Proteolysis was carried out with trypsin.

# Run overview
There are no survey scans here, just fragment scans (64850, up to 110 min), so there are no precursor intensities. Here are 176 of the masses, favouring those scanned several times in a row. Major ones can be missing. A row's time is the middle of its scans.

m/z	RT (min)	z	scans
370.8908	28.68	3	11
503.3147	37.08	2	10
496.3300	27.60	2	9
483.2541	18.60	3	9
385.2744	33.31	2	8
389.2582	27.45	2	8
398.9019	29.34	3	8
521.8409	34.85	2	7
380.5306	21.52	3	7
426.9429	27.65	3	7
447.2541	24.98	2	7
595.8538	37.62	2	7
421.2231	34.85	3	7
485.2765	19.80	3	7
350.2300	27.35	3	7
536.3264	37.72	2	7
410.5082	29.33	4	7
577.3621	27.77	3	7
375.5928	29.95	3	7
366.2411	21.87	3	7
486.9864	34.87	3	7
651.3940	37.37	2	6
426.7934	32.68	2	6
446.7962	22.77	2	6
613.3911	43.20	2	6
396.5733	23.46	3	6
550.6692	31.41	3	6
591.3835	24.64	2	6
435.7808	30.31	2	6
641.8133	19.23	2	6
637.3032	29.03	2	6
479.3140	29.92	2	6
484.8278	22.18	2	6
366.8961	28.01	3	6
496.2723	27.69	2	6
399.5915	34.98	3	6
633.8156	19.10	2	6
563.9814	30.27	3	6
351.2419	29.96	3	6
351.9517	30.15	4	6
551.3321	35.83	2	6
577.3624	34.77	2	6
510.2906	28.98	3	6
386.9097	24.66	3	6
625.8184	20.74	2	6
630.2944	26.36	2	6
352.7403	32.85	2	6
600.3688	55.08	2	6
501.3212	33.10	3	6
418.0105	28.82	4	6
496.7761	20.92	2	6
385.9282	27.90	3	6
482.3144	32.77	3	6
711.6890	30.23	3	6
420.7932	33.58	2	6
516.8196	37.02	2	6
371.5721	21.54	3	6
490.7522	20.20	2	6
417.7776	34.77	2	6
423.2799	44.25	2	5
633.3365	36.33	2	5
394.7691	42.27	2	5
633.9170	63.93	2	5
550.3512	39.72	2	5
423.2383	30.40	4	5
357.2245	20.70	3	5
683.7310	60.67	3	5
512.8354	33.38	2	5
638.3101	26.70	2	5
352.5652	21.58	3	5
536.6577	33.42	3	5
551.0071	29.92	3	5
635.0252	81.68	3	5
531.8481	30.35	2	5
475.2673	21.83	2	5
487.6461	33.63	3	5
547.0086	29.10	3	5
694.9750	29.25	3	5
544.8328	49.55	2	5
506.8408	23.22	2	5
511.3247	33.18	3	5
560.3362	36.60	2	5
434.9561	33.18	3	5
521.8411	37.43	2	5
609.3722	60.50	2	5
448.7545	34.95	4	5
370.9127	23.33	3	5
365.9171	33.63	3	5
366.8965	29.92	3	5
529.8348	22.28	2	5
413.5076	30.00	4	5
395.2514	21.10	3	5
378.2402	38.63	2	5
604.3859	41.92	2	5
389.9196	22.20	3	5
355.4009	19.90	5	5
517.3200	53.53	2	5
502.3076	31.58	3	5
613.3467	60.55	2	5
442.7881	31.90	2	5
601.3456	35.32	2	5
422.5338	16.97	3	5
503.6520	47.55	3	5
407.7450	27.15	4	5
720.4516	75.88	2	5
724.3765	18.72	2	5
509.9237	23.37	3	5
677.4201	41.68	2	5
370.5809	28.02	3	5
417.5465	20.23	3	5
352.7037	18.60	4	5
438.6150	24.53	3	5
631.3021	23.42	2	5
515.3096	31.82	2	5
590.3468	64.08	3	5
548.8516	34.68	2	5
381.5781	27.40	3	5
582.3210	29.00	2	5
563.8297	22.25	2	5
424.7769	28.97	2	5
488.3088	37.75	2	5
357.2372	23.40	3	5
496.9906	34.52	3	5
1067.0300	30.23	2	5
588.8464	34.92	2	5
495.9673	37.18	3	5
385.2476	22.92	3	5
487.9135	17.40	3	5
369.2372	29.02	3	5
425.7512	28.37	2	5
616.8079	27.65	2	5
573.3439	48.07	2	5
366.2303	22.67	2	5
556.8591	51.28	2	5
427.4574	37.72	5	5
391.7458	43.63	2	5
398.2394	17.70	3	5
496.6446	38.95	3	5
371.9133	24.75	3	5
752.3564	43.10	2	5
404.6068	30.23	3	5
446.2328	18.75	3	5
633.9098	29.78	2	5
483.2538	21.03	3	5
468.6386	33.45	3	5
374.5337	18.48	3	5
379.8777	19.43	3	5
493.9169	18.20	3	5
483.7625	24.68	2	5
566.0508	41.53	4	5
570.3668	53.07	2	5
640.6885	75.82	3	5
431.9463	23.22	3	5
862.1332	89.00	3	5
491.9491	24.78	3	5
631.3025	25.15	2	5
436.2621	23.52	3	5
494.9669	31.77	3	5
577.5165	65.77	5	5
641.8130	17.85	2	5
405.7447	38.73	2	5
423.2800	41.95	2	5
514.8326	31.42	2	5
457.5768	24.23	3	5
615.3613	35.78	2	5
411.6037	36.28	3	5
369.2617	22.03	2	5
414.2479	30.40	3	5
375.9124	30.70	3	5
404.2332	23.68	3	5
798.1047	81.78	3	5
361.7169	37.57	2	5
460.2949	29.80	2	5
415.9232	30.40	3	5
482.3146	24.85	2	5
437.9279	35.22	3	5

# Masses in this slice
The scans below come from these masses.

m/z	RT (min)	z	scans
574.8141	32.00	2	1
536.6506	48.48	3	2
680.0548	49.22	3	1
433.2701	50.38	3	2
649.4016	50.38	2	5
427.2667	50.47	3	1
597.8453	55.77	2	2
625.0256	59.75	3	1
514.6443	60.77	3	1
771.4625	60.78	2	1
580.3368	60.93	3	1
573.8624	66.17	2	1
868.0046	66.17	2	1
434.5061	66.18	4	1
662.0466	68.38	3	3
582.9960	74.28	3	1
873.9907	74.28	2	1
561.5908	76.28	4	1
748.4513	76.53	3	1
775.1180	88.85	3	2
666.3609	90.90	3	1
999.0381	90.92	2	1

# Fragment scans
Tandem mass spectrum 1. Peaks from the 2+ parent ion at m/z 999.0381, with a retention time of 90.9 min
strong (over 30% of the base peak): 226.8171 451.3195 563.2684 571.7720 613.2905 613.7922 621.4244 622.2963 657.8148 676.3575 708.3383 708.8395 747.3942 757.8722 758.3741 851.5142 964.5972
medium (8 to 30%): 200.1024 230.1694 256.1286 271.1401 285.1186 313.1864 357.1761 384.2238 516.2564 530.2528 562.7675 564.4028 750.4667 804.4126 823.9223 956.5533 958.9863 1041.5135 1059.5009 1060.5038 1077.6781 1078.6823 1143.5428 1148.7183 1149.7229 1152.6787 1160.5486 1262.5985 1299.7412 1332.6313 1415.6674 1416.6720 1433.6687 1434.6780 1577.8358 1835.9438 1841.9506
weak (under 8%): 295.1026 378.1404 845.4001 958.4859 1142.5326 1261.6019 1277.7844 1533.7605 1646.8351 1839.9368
Ions assigned: 956.55: y8; 1152.68: y10; 1299.74: y11; 1577.84: y13; 845.40: b4; 1041.51: b6
Likeliest peptide: [TMTpro]-DYDFPVPVFVLPER (90%)

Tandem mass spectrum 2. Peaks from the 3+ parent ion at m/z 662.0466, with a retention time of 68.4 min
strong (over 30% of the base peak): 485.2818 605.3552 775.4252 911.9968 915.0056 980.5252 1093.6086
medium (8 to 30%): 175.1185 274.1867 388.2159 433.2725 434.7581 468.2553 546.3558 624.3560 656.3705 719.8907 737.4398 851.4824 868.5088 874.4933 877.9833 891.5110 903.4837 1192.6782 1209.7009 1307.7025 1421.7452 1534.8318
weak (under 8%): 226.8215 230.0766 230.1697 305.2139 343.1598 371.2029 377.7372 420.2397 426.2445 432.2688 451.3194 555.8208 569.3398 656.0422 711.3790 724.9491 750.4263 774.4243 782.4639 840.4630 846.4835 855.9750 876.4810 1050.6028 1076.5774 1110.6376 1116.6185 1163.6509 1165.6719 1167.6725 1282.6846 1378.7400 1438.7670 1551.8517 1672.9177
Ions assigned: 175.12: y1; 274.19: y2; 485.28: y4; 377.74: y6(2+); 868.51: y7; 434.76: y7(2+); 1110.64: y9; 555.82: y9(2+); 1209.70: y10; 605.36: y10(2+); 1438.77: y12; 719.89: y12(2+); 1551.85: y13; 433.27: b1; 546.36: b2; 775.43: b4; 874.49: b5; 1116.62: b7; 750.43: b10(2+); 855.98: b12(2+); 371.20: y3-NH3; 468.26: y4-NH3; 624.36: y5-NH3; 737.44: y6-NH3; 851.48: y7-NH3; 426.24: y7-NH3(2+); 980.53: y8-NH3; 1093.61: y9-NH3; 1192.68: y10-NH3; 1307.70: y11-NH3; 1421.75: y12-NH3; 711.38: y12-NH3(2+); 1534.83: y13-NH3; 656.04: p-H2O(3+); 656.37: p-NH3(3+); 230.08: int(ND); 343.16: int(IND); 305.21: cleaved tag
Likeliest peptide: [TMTpro]-QINDVIENIRPNVR (99%)

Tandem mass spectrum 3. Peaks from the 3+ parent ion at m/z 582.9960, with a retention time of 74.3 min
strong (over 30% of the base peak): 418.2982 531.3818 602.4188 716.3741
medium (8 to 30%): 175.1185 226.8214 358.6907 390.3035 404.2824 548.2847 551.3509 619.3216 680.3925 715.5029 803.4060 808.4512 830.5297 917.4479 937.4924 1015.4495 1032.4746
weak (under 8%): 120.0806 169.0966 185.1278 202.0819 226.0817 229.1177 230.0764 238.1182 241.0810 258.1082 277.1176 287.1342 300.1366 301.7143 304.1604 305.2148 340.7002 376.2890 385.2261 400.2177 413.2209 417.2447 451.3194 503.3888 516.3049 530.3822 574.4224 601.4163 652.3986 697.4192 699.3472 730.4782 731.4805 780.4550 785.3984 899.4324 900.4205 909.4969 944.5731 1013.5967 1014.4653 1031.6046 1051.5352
Ions assigned: 175.12: y1; 304.16: y2; 417.24: y3; 548.28: y4; 619.32: y5; 716.37: y6; 358.69: y6(2+); 803.41: y7; 917.45: y8; 1032.47: y9; 418.30: b1; 531.38: b2; 602.42: b3; 715.50: b4; 830.53: b5; 944.57: b6; 1031.60: b7; 287.13: y2-NH3; 400.22: y3-NH3; 699.35: y6-NH3; 785.40: y7-H2O; 899.43: y8-H2O; 900.42: y8-NH3; 1014.47: y9-H2O; 1015.45: y9-NH3; 1013.60: b7-H2O; 390.30: a1; 503.39: a2; 574.42: a3; 169.10: int(PA); 185.13: int(IA); 202.08: int(NS); 229.12: int(ID); 230.08: int(DN); 300.14: int(PAM); 413.22: int(PAMI); 305.21: cleaved tag
Likeliest peptide: [TMTpro]-IIAIDNSPAMIER (99%)

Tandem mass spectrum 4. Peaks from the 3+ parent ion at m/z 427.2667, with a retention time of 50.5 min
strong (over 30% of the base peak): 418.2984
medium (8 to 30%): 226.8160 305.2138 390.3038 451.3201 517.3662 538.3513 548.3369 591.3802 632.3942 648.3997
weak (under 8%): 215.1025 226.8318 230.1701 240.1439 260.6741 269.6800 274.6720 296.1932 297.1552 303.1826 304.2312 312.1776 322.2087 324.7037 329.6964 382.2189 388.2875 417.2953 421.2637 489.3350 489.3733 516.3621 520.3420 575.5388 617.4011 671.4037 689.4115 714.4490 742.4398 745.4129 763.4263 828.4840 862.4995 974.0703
Ions assigned: nothing assigned
Likeliest peptide: unknown

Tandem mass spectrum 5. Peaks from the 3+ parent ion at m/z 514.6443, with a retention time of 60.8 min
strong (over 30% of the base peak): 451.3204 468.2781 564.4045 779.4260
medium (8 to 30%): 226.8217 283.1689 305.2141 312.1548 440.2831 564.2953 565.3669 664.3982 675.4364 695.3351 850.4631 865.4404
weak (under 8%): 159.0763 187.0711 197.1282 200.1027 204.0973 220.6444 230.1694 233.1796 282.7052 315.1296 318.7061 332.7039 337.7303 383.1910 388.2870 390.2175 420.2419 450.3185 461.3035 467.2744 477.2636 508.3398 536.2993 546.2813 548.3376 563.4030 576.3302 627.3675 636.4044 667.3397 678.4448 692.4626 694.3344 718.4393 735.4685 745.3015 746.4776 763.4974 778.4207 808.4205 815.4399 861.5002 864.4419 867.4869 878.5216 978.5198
Ions assigned: 451.32: y1; 564.40: y2; 282.71: y2(2+); 692.46: y3; 763.50: y4; 878.52: y5; 468.28: b1; 664.40: b3; 779.43: b4; 850.46: b5; 978.52: b6; 675.44: y3-NH3; 746.48: y4-NH3; 861.50: y5-NH3; 440.28: a1; 636.40: a3; 159.08: int(DA-CO); 187.07: int(DA); 197.13: int(PV); 200.10: int(AQ); 312.15: int(PVD); 315.13: int(DAQ); 383.19: int(PVDA); 305.21: cleaved tag
Likeliest peptide: [TMTpro]-YPVDAQLK[TMTpro] (99%)
Probable co-eluting peptide: [TMTpro]-DGSMIGLNK[TMTpro], charge 3, m/z 514.96; its peaks: 477.26: b2; 564.30: b3; 565.37: y2; 678.44: y3; 695.34: b4; 735.47: y4; 808.42: b5; 865.44: b6

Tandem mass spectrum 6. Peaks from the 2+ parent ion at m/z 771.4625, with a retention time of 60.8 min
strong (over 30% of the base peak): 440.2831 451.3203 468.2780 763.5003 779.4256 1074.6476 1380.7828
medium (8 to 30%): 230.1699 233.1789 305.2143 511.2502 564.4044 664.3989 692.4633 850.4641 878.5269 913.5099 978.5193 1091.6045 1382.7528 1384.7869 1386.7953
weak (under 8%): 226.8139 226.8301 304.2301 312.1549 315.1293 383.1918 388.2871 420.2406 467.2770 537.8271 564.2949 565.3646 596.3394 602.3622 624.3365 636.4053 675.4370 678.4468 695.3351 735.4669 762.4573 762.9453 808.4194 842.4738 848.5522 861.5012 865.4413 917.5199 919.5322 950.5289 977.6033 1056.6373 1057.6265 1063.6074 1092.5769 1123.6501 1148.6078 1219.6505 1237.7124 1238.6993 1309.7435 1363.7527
The same neutral mass as scan 5, at another charge and at about the same time. Recurring here: scan 5's b4, b5, b6, y1, y2, y3, y4 and y5.
Ions assigned: 451.32: y1; 564.40: y2; 692.46: y3; 763.50: y4; 878.53: y5; 977.60: y6; 1074.65: y7; 537.83: y7(2+); 468.28: b1; 664.40: b3; 779.43: b4; 850.46: b5; 978.52: b6; 1091.60: b7; 675.44: y3-NH3; 861.50: y5-NH3; 1056.64: y7-H2O; 1057.63: y7-NH3; 440.28: a1; 636.41: a3; 950.53: a6; 1063.61: a7; 762.46: p-H2O(2+); 762.95: p-NH3(2+); 312.15: int(PVD); 315.13: int(DAQ); 383.19: int(PVDA); 511.25: int(PVDAQ); 624.34: int(PVDAQL); 305.21: cleaved tag
Likeliest peptide: [TMTpro]-YPVDAQLK[TMTpro] (99%)
Probable co-eluting peptide: [TMTpro]-DGSMIGLNK[TMTpro], charge 2, m/z 771.94; its peaks: 564.29: b3; 565.36: y2; 678.45: y3; 695.34: b4; 735.47: y4; 808.42: b5; 848.55: y5; 865.44: b6; 1123.65: y8

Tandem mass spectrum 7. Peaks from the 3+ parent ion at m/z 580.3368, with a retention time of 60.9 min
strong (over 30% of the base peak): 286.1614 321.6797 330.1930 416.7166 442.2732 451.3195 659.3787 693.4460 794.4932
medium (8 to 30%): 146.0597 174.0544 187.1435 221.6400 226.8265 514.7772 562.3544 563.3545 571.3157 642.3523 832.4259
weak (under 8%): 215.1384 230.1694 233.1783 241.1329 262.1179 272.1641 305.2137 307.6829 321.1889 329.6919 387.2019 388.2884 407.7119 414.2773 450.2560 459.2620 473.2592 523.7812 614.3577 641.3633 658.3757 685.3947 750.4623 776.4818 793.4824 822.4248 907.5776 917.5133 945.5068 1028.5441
Ions assigned: 451.32: y1; 693.45: y3; 794.49: y4; 907.58: y5; 442.27: b1; 221.64: b1(2+); 571.32: b2; 286.16: b2(2+); 642.35: b3; 321.68: b3(2+); 832.43: b4; 416.72: b4(2+); 945.51: b5; 473.26: b5(2+); 523.78: b6(2+); 562.35: y2-H2O; 776.48: y4-H2O; 407.71: b4-H2O(2+); 1028.54: b6-H2O; 514.78: b6-H2O(2+); 414.28: a1; 614.36: a3; 917.51: a5; 187.14: int(IT-CO); 215.14: int(IT); 262.12: int(AW[Trp->Kynurenin]); 305.21: cleaved tag
Likeliest peptide: [TMTpro]-HEAW[Trp->Kynurenin]ITLEK[TMTpro] (90%)

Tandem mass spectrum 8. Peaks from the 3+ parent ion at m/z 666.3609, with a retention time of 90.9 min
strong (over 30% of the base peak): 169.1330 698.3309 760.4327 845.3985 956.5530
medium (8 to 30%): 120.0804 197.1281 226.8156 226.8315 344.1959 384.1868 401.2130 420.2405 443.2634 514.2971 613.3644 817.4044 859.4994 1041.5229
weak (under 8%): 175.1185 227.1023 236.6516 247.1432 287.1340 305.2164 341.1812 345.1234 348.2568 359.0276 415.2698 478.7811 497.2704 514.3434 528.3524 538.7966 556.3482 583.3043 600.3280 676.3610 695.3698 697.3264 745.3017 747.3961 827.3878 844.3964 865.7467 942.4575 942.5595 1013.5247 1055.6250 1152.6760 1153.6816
Same neutral mass as scan 1, at another charge and at about the same time. Recurring here: scan 1's b4, b6, y8 and y10.
Ions assigned: 175.12: y1; 401.21: y3; 514.30: y4; 613.36: y5; 760.43: y6; 859.50: y7; 956.55: y8; 478.78: y8(2+); 1055.63: y9; 1152.68: y10; 420.24: b1; 583.30: b2; 698.33: b3; 845.40: b4; 942.46: b5; 1041.52: b6; 287.13: y2-NH3; 384.19: y3-NH3; 497.27: y4-NH3; 827.39: b4-H2O; 817.40: a4; 1013.52: a6; 169.13: int(PV-CO); 197.13: int(PV); 227.10: int(PE); 247.14: int(VF); 344.20: int(FPV); 443.26: int(VPVF); 556.35: int(PVFVL); 120.08: F immonium; 305.22: cleaved tag; 1153.68: y10+i
Likeliest peptide: [TMTpro]-DYDFPVPVFVLPER (99%)

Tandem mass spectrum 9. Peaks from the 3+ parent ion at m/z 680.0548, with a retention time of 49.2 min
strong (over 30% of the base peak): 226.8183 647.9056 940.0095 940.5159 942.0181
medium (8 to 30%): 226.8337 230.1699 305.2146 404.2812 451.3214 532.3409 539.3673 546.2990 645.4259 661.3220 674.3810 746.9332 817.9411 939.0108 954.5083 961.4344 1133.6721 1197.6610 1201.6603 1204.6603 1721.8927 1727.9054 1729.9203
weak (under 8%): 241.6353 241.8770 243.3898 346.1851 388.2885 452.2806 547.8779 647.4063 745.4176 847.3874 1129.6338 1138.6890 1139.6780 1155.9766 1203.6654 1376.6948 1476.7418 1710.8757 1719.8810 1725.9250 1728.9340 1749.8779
Ions assigned: 346.19: y3; 546.30: y5; 661.32: y6; 847.39: y8; 961.43: y9; 817.94: y13(2+); 404.28: b1; 532.34: b3; 645.43: b4; 539.37: b5(2+); 746.93: b9(2+); 1376.69: y10-NH3; 674.38: p-NH3(3+); 305.21: cleaved tag
Likeliest peptide: [TMTpro]-VGAIK[TMTpro]NGEDVTGNR (99%)

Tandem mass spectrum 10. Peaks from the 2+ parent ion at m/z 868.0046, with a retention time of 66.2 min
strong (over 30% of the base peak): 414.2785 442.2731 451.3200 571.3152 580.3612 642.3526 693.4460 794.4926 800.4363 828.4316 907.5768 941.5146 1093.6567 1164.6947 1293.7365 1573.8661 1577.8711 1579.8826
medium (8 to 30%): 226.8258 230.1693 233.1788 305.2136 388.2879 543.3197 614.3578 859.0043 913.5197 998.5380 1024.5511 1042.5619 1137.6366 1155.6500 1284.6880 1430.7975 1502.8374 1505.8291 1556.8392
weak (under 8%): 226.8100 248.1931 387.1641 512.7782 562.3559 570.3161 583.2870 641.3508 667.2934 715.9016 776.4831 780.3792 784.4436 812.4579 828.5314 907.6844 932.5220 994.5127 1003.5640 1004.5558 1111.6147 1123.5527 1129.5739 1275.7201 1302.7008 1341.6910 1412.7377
Relative to scan 7, the neutral mass is about 3.99 Da lighter. The peaks in common include that scan's b1, b2, b3, y1, y3, y4 and y5. Moved by the same mass: that scan's b4 to 828.43, b5 to 941.51.
Ions assigned: 451.32: y1; 580.36: y2; 693.45: y3; 794.49: y4; 907.58: y5; 1093.66: y6; 1164.69: y7; 1293.74: y8; 442.27: b1; 571.32: b2; 642.35: b3; 828.43: b4; 941.51: b5; 1042.56: b6; 1155.65: b7; 1284.69: b8; 562.36: y2-H2O; 776.48: y4-H2O; 1275.72: y8-H2O; 1024.55: b6-H2O; 512.78: b6-H2O(2+); 1137.64: b7-H2O; 414.28: a1; 543.32: a2; 614.36: a3; 800.44: a4; 913.52: a5; 859.00: p-H2O(2+); 387.16: int(EAW); 305.21: cleaved tag
Likeliest peptide: [TMTpro]-HEAWITLEK[TMTpro] (99%)

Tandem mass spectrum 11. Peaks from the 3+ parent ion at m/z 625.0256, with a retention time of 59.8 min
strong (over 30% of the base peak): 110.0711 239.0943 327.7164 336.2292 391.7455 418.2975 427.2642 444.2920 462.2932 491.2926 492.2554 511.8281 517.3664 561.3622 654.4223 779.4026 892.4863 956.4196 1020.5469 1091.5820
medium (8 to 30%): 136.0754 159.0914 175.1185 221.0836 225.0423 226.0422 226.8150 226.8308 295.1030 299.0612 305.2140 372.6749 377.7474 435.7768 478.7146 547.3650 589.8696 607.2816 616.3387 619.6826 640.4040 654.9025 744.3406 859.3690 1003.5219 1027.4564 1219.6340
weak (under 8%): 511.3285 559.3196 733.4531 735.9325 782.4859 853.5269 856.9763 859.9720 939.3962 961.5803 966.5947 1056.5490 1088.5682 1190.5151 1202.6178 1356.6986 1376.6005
Ions assigned: 175.12: y1; 444.29: y4; 559.32: y5; 616.34: y6; 779.40: y7; 892.49: y8; 1020.55: y9; 1091.58: y10; 1219.63: y11; 1356.70: y12; 418.30: b1; 517.37: b2; 654.42: b3; 327.72: b3(2+); 782.49: b4; 391.75: b4(2+); 853.53: b5; 427.26: b5(2+); 491.29: b6(2+); 1003.52: y9-NH3; 1202.62: y11-NH3; 110.07: H immonium; 136.08: Y immonium; 305.21: cleaved tag
Likeliest peptide: [TMTpro]-IVHQAQIYGDAVVR (99%)
Probable co-eluting peptide: [TMTpro]-K[TMTpro]GEVVWYAPDHDYGPR, charge 4, m/z 625.08; its peaks: 492.26: y4; 607.28: y5; 744.34: y6; 859.37: y7; 956.42: y8; 1027.46: y9; 1190.52: y10; 1376.60: y11

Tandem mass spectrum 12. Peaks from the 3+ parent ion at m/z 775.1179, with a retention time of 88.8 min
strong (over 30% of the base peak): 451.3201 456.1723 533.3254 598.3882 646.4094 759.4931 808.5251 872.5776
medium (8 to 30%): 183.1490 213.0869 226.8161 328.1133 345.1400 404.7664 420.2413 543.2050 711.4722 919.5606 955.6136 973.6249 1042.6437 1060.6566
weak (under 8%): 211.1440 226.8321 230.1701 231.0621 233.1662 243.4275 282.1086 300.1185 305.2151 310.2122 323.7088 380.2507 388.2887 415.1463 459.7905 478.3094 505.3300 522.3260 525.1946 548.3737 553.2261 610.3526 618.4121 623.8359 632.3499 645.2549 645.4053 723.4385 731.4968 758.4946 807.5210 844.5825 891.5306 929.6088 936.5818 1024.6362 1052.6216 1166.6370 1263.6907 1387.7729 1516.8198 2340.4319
Ions assigned: 451.32: y1; 598.39: y2; 711.47: y3; 808.53: y4; 404.77: y4(2+); 936.58: y5; 1166.64: y7; 1263.69: y8; 632.35: y8(2+); 420.24: b1; 533.33: b2; 646.41: b3; 759.49: b4; 872.58: b5; 973.62: b6; 1060.66: b7; 1387.77: b10; 919.56: y5-NH3; 623.84: y8-NH3(2+); 955.61: b6-H2O; 1042.64: b7-H2O; 505.33: a2; 618.41: a3; 731.50: a4; 844.58: a5; 183.15: int(PL-CO); 211.14: int(PL); 213.09: int(PD); 231.06: int(DD); 282.11: int(SPD-H2O); 300.12: int(SPD); 328.11: int(PDD); 415.15: int(SPDD); 456.17: int(PDDQ); 553.23: int(PDDQP); 305.22: cleaved tag
Likeliest peptide: [TMTpro]-DILLITSPDDQPLFK[TMTpro] (50%); [TMTpro]-DILIITSPDDQPLFK[TMTpro] (50%)
These differ only by I and L, which have the same mass.

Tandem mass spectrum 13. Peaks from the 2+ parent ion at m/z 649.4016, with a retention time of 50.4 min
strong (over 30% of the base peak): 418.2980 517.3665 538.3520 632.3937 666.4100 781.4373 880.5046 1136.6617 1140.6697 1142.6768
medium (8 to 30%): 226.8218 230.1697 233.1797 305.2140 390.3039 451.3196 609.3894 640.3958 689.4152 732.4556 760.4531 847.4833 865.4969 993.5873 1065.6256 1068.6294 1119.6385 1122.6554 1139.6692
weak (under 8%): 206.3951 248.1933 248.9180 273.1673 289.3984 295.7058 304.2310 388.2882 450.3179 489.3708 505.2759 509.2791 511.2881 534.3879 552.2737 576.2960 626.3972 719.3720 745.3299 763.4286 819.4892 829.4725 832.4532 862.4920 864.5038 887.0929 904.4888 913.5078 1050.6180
Ions assigned: 451.32: y1; 538.35: y2; 609.39: y3; 666.41: y4; 781.44: y5; 880.50: y6; 418.30: b1; 517.37: b2; 632.39: b3; 689.42: b4; 760.45: b5; 847.48: b6; 763.43: y5-H2O; 862.49: y6-H2O; 829.47: b6-H2O; 390.30: a1; 489.37: a2; 732.46: a5; 819.49: a6; 640.40: p-H2O(2+); 305.21: cleaved tag
Likeliest peptide: [TMTpro]-LVDGASK[TMTpro] (99%)

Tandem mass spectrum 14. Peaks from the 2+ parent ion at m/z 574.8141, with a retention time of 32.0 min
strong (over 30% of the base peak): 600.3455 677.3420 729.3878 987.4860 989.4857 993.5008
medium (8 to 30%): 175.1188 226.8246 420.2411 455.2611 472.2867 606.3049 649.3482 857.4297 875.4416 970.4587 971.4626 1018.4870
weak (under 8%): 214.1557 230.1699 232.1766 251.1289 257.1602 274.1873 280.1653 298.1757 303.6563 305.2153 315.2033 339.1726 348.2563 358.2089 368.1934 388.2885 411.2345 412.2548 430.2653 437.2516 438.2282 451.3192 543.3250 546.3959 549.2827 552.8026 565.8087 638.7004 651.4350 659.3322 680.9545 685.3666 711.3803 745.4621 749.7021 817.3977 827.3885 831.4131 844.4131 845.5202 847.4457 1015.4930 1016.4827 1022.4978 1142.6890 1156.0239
Ions assigned: 175.12: y1; 274.19: y2; 472.29: y4; 543.33: y5; 600.35: y6; 729.39: y7; 420.24: b1; 549.28: b2; 606.30: b3; 677.34: b4; 875.44: b6; 257.16: y2-NH3; 358.21: y3-NH3; 455.26: y4-NH3; 711.38: y7-H2O; 659.33: b4-H2O; 857.43: b6-H2O; 649.35: a4; 847.45: a6; 565.81: p-H2O(2+); 280.17: int(PTV-H2O); 298.18: int(PTV); 305.22: cleaved tag
Likeliest peptide: [TMTpro]-DEGAPTVR (99%)

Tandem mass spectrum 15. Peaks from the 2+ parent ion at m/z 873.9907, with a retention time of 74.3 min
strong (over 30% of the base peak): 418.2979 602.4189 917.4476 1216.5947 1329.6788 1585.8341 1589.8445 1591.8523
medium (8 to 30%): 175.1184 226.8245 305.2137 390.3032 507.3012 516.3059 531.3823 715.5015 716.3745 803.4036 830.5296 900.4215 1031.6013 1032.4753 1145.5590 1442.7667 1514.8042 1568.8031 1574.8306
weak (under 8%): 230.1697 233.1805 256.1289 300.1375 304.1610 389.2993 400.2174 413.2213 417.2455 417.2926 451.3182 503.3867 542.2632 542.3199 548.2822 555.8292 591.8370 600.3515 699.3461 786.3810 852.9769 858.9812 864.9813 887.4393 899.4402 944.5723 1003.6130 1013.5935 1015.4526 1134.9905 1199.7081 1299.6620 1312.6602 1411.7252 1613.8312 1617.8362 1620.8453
Same neutral mass as scan 3, at another charge and at about the same time. Shared peaks include that scan's y1, y2, y3, y4, y6, y7, y8 and y9.
Ions assigned: 175.12: y1; 304.16: y2; 417.25: y3; 548.28: y4; 716.37: y6; 803.40: y7; 917.45: y8; 1032.48: y9; 1145.56: y10; 1216.59: y11; 1329.68: y12; 418.30: b1; 531.38: b2; 602.42: b3; 715.50: b4; 830.53: b5; 944.57: b6; 1031.60: b7; 400.22: y3-NH3; 699.35: y6-NH3; 786.38: y7-NH3; 899.44: y8-H2O; 900.42: y8-NH3; 1015.45: y9-NH3; 1312.66: y12-NH3; 1013.59: b7-H2O; 390.30: a1; 503.39: a2; 1003.61: a7; 864.98: p-H2O(2+); 256.13: int(SPA); 300.14: int(PAM); 413.22: int(PAMI); 542.26: int(PAMIE); 305.21: cleaved tag
Likeliest peptide: [TMTpro]-IIAIDNSPAMIER (99%)

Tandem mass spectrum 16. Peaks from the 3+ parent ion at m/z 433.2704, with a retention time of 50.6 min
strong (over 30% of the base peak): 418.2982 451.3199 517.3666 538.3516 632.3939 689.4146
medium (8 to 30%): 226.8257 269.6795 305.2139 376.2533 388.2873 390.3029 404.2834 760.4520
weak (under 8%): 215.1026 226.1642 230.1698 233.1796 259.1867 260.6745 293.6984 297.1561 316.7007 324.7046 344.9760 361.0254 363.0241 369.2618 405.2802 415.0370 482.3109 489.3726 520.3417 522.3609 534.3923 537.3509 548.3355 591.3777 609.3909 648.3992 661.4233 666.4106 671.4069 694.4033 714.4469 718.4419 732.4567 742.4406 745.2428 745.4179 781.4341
Same neutral mass as scan 13, at another charge and at about the same time. Shared peaks include scan 13's b3, b4, b5, y1, y2, y3, y4 and y5.
Ions assigned: 451.32: y1; 226.16: y1(2+); 538.35: y2; 269.68: y2(2+); 609.39: y3; 666.41: y4; 781.43: y5; 418.30: b1; 517.37: b2; 632.39: b3; 689.41: b4; 760.45: b5; 520.34: y2-H2O; 260.67: y2-H2O(2+); 591.38: y3-H2O; 648.40: y4-H2O; 324.70: y4-H2O(2+); 671.41: b4-H2O; 742.44: b5-H2O; 390.30: a1; 489.37: a2; 661.42: a4; 732.46: a5; 215.10: int(VD); 305.21: cleaved tag
Likeliest peptide: [TMTpro]-LVDGASK[TMTpro] (99%)

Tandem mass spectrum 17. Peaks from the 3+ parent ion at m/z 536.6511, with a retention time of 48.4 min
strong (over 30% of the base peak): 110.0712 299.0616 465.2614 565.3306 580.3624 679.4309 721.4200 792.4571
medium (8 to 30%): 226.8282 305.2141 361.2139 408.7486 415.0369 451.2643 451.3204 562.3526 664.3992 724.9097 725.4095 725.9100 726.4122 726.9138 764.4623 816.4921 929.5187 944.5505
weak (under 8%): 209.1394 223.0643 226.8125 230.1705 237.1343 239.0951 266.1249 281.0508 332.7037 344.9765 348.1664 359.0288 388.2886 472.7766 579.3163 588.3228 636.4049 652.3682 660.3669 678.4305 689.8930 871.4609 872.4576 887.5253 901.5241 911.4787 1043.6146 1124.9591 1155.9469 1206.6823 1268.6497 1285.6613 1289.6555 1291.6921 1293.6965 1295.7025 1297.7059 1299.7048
Ions assigned: 451.32: y1; 580.36: y2; 679.43: y3; 816.49: y4; 408.75: y4(2+); 887.53: y5; 944.55: y6; 472.78: y6(2+); 1043.61: y7; 1206.68: y8; 565.33: b2; 664.40: b3; 721.42: b4; 792.46: b5; 929.52: b6; 465.26: b6(2+); 579.32: b8(2+); 562.35: y2-H2O; 636.40: a3; 764.46: a5; 901.52: a6; 209.14: int(HV-CO); 237.13: int(HV); 266.12: int(GAH); 110.07: H immonium; 305.21: cleaved tag
Likeliest peptide: [TMTpro]-PYVGAHVEK[TMTpro] (99%)

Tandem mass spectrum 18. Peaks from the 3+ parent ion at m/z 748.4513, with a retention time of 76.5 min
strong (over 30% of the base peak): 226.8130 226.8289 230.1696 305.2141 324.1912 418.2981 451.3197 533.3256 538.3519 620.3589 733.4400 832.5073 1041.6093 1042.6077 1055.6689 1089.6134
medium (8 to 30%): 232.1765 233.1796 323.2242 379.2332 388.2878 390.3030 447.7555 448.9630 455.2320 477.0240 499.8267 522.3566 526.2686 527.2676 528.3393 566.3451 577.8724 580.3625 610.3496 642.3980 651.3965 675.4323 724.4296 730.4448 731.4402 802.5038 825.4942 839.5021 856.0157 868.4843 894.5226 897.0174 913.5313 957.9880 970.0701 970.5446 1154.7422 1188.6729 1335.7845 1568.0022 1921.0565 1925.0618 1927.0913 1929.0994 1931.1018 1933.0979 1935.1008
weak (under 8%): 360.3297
Ions assigned: 451.32: y1; 566.35: y2; 499.83: y3(2+); 1055.67: y4; 528.34: y4(2+); 1154.74: y5; 577.87: y5(2+); 642.40: y6(2+); 856.02: y10(2+); 913.53: y11(2+); 418.30: b1; 533.33: b2; 620.36: b3; 733.44: b4; 832.51: b5; 1089.61: b7; 1188.67: b8; 839.50: b10(2+); 897.02: b11(2+); 390.30: a1; 305.21: cleaved tag
Likeliest peptide: [TMTpro]-LDSIVQEVGK[TMTpro]DK[TMTpro] (99%)

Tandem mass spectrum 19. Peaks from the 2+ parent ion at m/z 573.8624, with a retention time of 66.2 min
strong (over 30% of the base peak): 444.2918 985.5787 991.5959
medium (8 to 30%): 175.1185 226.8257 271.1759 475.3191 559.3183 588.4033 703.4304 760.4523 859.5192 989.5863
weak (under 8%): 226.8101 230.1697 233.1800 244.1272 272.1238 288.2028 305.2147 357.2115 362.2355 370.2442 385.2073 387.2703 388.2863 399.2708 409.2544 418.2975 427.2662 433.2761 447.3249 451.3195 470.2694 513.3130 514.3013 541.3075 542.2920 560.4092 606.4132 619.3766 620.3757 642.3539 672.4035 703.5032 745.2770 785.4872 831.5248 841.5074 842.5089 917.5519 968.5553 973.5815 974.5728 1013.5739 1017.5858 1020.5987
Ions assigned: 175.12: y1; 288.20: y2; 387.27: y3; 444.29: y4; 559.32: y5; 672.40: y6; 785.49: y7; 362.24: b1; 475.32: b2; 588.40: b3; 703.43: b4; 760.45: b5; 859.52: b6; 271.18: y2-NH3; 370.24: y3-NH3; 427.27: y4-NH3; 542.29: y5-NH3; 841.51: b6-H2O; 447.32: a2; 560.41: a3; 831.52: a6; 272.12: int(N[Deamidated]GV); 385.21: int(IN[Deamidated]GV); 305.21: cleaved tag
Likeliest peptide: [TMTpro]-GLIN[Deamidated]GVLR (99%)

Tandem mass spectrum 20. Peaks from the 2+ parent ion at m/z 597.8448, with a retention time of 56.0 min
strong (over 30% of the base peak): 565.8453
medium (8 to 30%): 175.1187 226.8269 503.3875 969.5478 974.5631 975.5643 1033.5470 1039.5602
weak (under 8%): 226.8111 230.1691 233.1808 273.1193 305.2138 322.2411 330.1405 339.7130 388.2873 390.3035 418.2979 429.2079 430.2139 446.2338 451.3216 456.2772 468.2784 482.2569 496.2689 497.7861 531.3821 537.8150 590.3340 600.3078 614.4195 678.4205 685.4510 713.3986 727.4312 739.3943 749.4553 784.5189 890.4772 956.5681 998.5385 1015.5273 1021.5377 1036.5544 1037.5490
Ions assigned: 175.12: y1; 446.23: y4; 418.30: b1; 531.38: b2; 678.42: b3; 749.46: b4; 273.12: y2-NH3; 330.14: y3-NH3; 429.21: y4-NH3; 600.31: y6-CH4SO; 614.42: b3-CH4SO; 685.45: b4-CH4SO; 784.52: b5-CH4SO; 956.57: b7-CH4SO; 390.30: a1; 503.39: a2; 565.85: p-CH4SO(2+); 305.21: cleaved tag
Likeliest peptide: [TMTpro]-LIM[Oxidation]AVGDR (90%)

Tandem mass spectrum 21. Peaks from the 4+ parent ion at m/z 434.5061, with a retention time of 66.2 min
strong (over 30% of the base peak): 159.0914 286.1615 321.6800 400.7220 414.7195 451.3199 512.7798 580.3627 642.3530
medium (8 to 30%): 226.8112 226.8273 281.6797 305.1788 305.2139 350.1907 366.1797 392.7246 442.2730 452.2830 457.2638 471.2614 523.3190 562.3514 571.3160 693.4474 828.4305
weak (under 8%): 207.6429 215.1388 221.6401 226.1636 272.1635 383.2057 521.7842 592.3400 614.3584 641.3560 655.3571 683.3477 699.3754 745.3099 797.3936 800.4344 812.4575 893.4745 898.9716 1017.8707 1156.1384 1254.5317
Same neutral mass as scan 10, in a different charge state and at about the same time. Shared peaks include that scan's b1, b2, b3, b4, y1, y2 and y3.
Ions assigned: 451.32: y1; 226.16: y1(2+); 580.36: y2; 693.45: y3; 442.27: b1; 221.64: b1(2+); 571.32: b2; 286.16: b2(2+); 642.35: b3; 321.68: b3(2+); 828.43: b4; 414.72: b4(2+); 471.26: b5(2+); 521.78: b6(2+); 562.35: y2-H2O; 281.68: y2-H2O(2+); 512.78: b6-H2O(2+); 614.36: a3; 800.43: a4; 215.14: int(IT); 457.26: int(ITLE); 159.09: W immonium; 305.21: cleaved tag
Likeliest peptide: [TMTpro]-HEAWITLEK[TMTpro] (99%)

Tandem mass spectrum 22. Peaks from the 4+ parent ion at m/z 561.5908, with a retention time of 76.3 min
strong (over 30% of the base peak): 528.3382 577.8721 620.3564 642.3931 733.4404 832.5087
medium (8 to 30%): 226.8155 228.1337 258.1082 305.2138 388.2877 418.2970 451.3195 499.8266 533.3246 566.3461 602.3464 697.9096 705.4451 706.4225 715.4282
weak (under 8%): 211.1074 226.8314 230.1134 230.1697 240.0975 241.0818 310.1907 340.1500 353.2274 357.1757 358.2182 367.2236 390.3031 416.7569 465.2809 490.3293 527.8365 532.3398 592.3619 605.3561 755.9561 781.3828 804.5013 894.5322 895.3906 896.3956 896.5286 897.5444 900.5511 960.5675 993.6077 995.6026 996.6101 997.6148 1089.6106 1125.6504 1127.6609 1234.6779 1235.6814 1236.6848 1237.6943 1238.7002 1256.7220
Same neutral mass as scan 18, in a different charge state and at about the same time. Shared peaks include that scan's b5, b7, y1, y2, y3(2+), y4(2+), y5(2+) and y6(2+).
Ions assigned: 451.32: y1; 566.35: y2; 499.83: y3(2+); 528.34: y4(2+); 577.87: y5(2+); 642.39: y6(2+); 706.42: y7(2+); 755.96: y8(2+); 418.30: b1; 533.32: b2; 620.36: b3; 733.44: b4; 832.51: b5; 960.57: b6; 1089.61: b7; 697.91: y7-NH3(2+); 602.35: b3-H2O; 715.43: b4-H2O; 390.30: a1; 592.36: a3; 705.45: a4; 228.13: int(VQ); 230.11: int(QE-CO); 240.10: int(QE-H2O); 258.11: int(QE); 357.18: int(VQE); 490.33: int(GK[TMTpro]); 605.36: int(GK[TMTpro]D); 305.21: cleaved tag
Likeliest peptide: [TMTpro]-LDSIVQEVGK[TMTpro]DK[TMTpro] (99%)

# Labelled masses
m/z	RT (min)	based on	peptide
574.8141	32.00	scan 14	[TMTpro]-DEGAPTVR
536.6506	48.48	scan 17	[TMTpro]-PYVGAHVEK[TMTpro]
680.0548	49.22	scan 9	[TMTpro]-VGAIK[TMTpro]NGEDVTGNR
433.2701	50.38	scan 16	[TMTpro]-LVDGASK[TMTpro]
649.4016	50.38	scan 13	[TMTpro]-LVDGASK[TMTpro]
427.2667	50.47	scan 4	not assigned
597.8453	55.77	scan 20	[TMTpro]-LIM[Oxidation]AVGDR
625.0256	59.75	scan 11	[TMTpro]-IVHQAQIYGDAVVR
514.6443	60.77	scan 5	[TMTpro]-YPVDAQLK[TMTpro]
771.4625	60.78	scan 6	[TMTpro]-YPVDAQLK[TMTpro]
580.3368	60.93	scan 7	[TMTpro]-HEAW[Trp->Kynurenin]ITLEK[TMTpro]
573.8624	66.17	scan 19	[TMTpro]-GLIN[Deamidated]GVLR
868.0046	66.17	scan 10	[TMTpro]-HEAWITLEK[TMTpro]
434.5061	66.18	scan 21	[TMTpro]-HEAWITLEK[TMTpro]
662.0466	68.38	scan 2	[TMTpro]-QINDVIENIRPNVR
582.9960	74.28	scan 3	[TMTpro]-IIAIDNSPAMIER
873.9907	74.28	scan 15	[TMTpro]-IIAIDNSPAMIER
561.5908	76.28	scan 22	[TMTpro]-LDSIVQEVGK[TMTpro]DK[TMTpro]
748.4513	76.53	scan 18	[TMTpro]-LDSIVQEVGK[TMTpro]DK[TMTpro]
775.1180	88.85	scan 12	[TMTpro]-DILLITSPDDQPLFK[TMTpro] (I or L uncertain)
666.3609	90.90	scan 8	[TMTpro]-DYDFPVPVFVLPER
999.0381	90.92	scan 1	[TMTpro]-DYDFPVPVFVLPER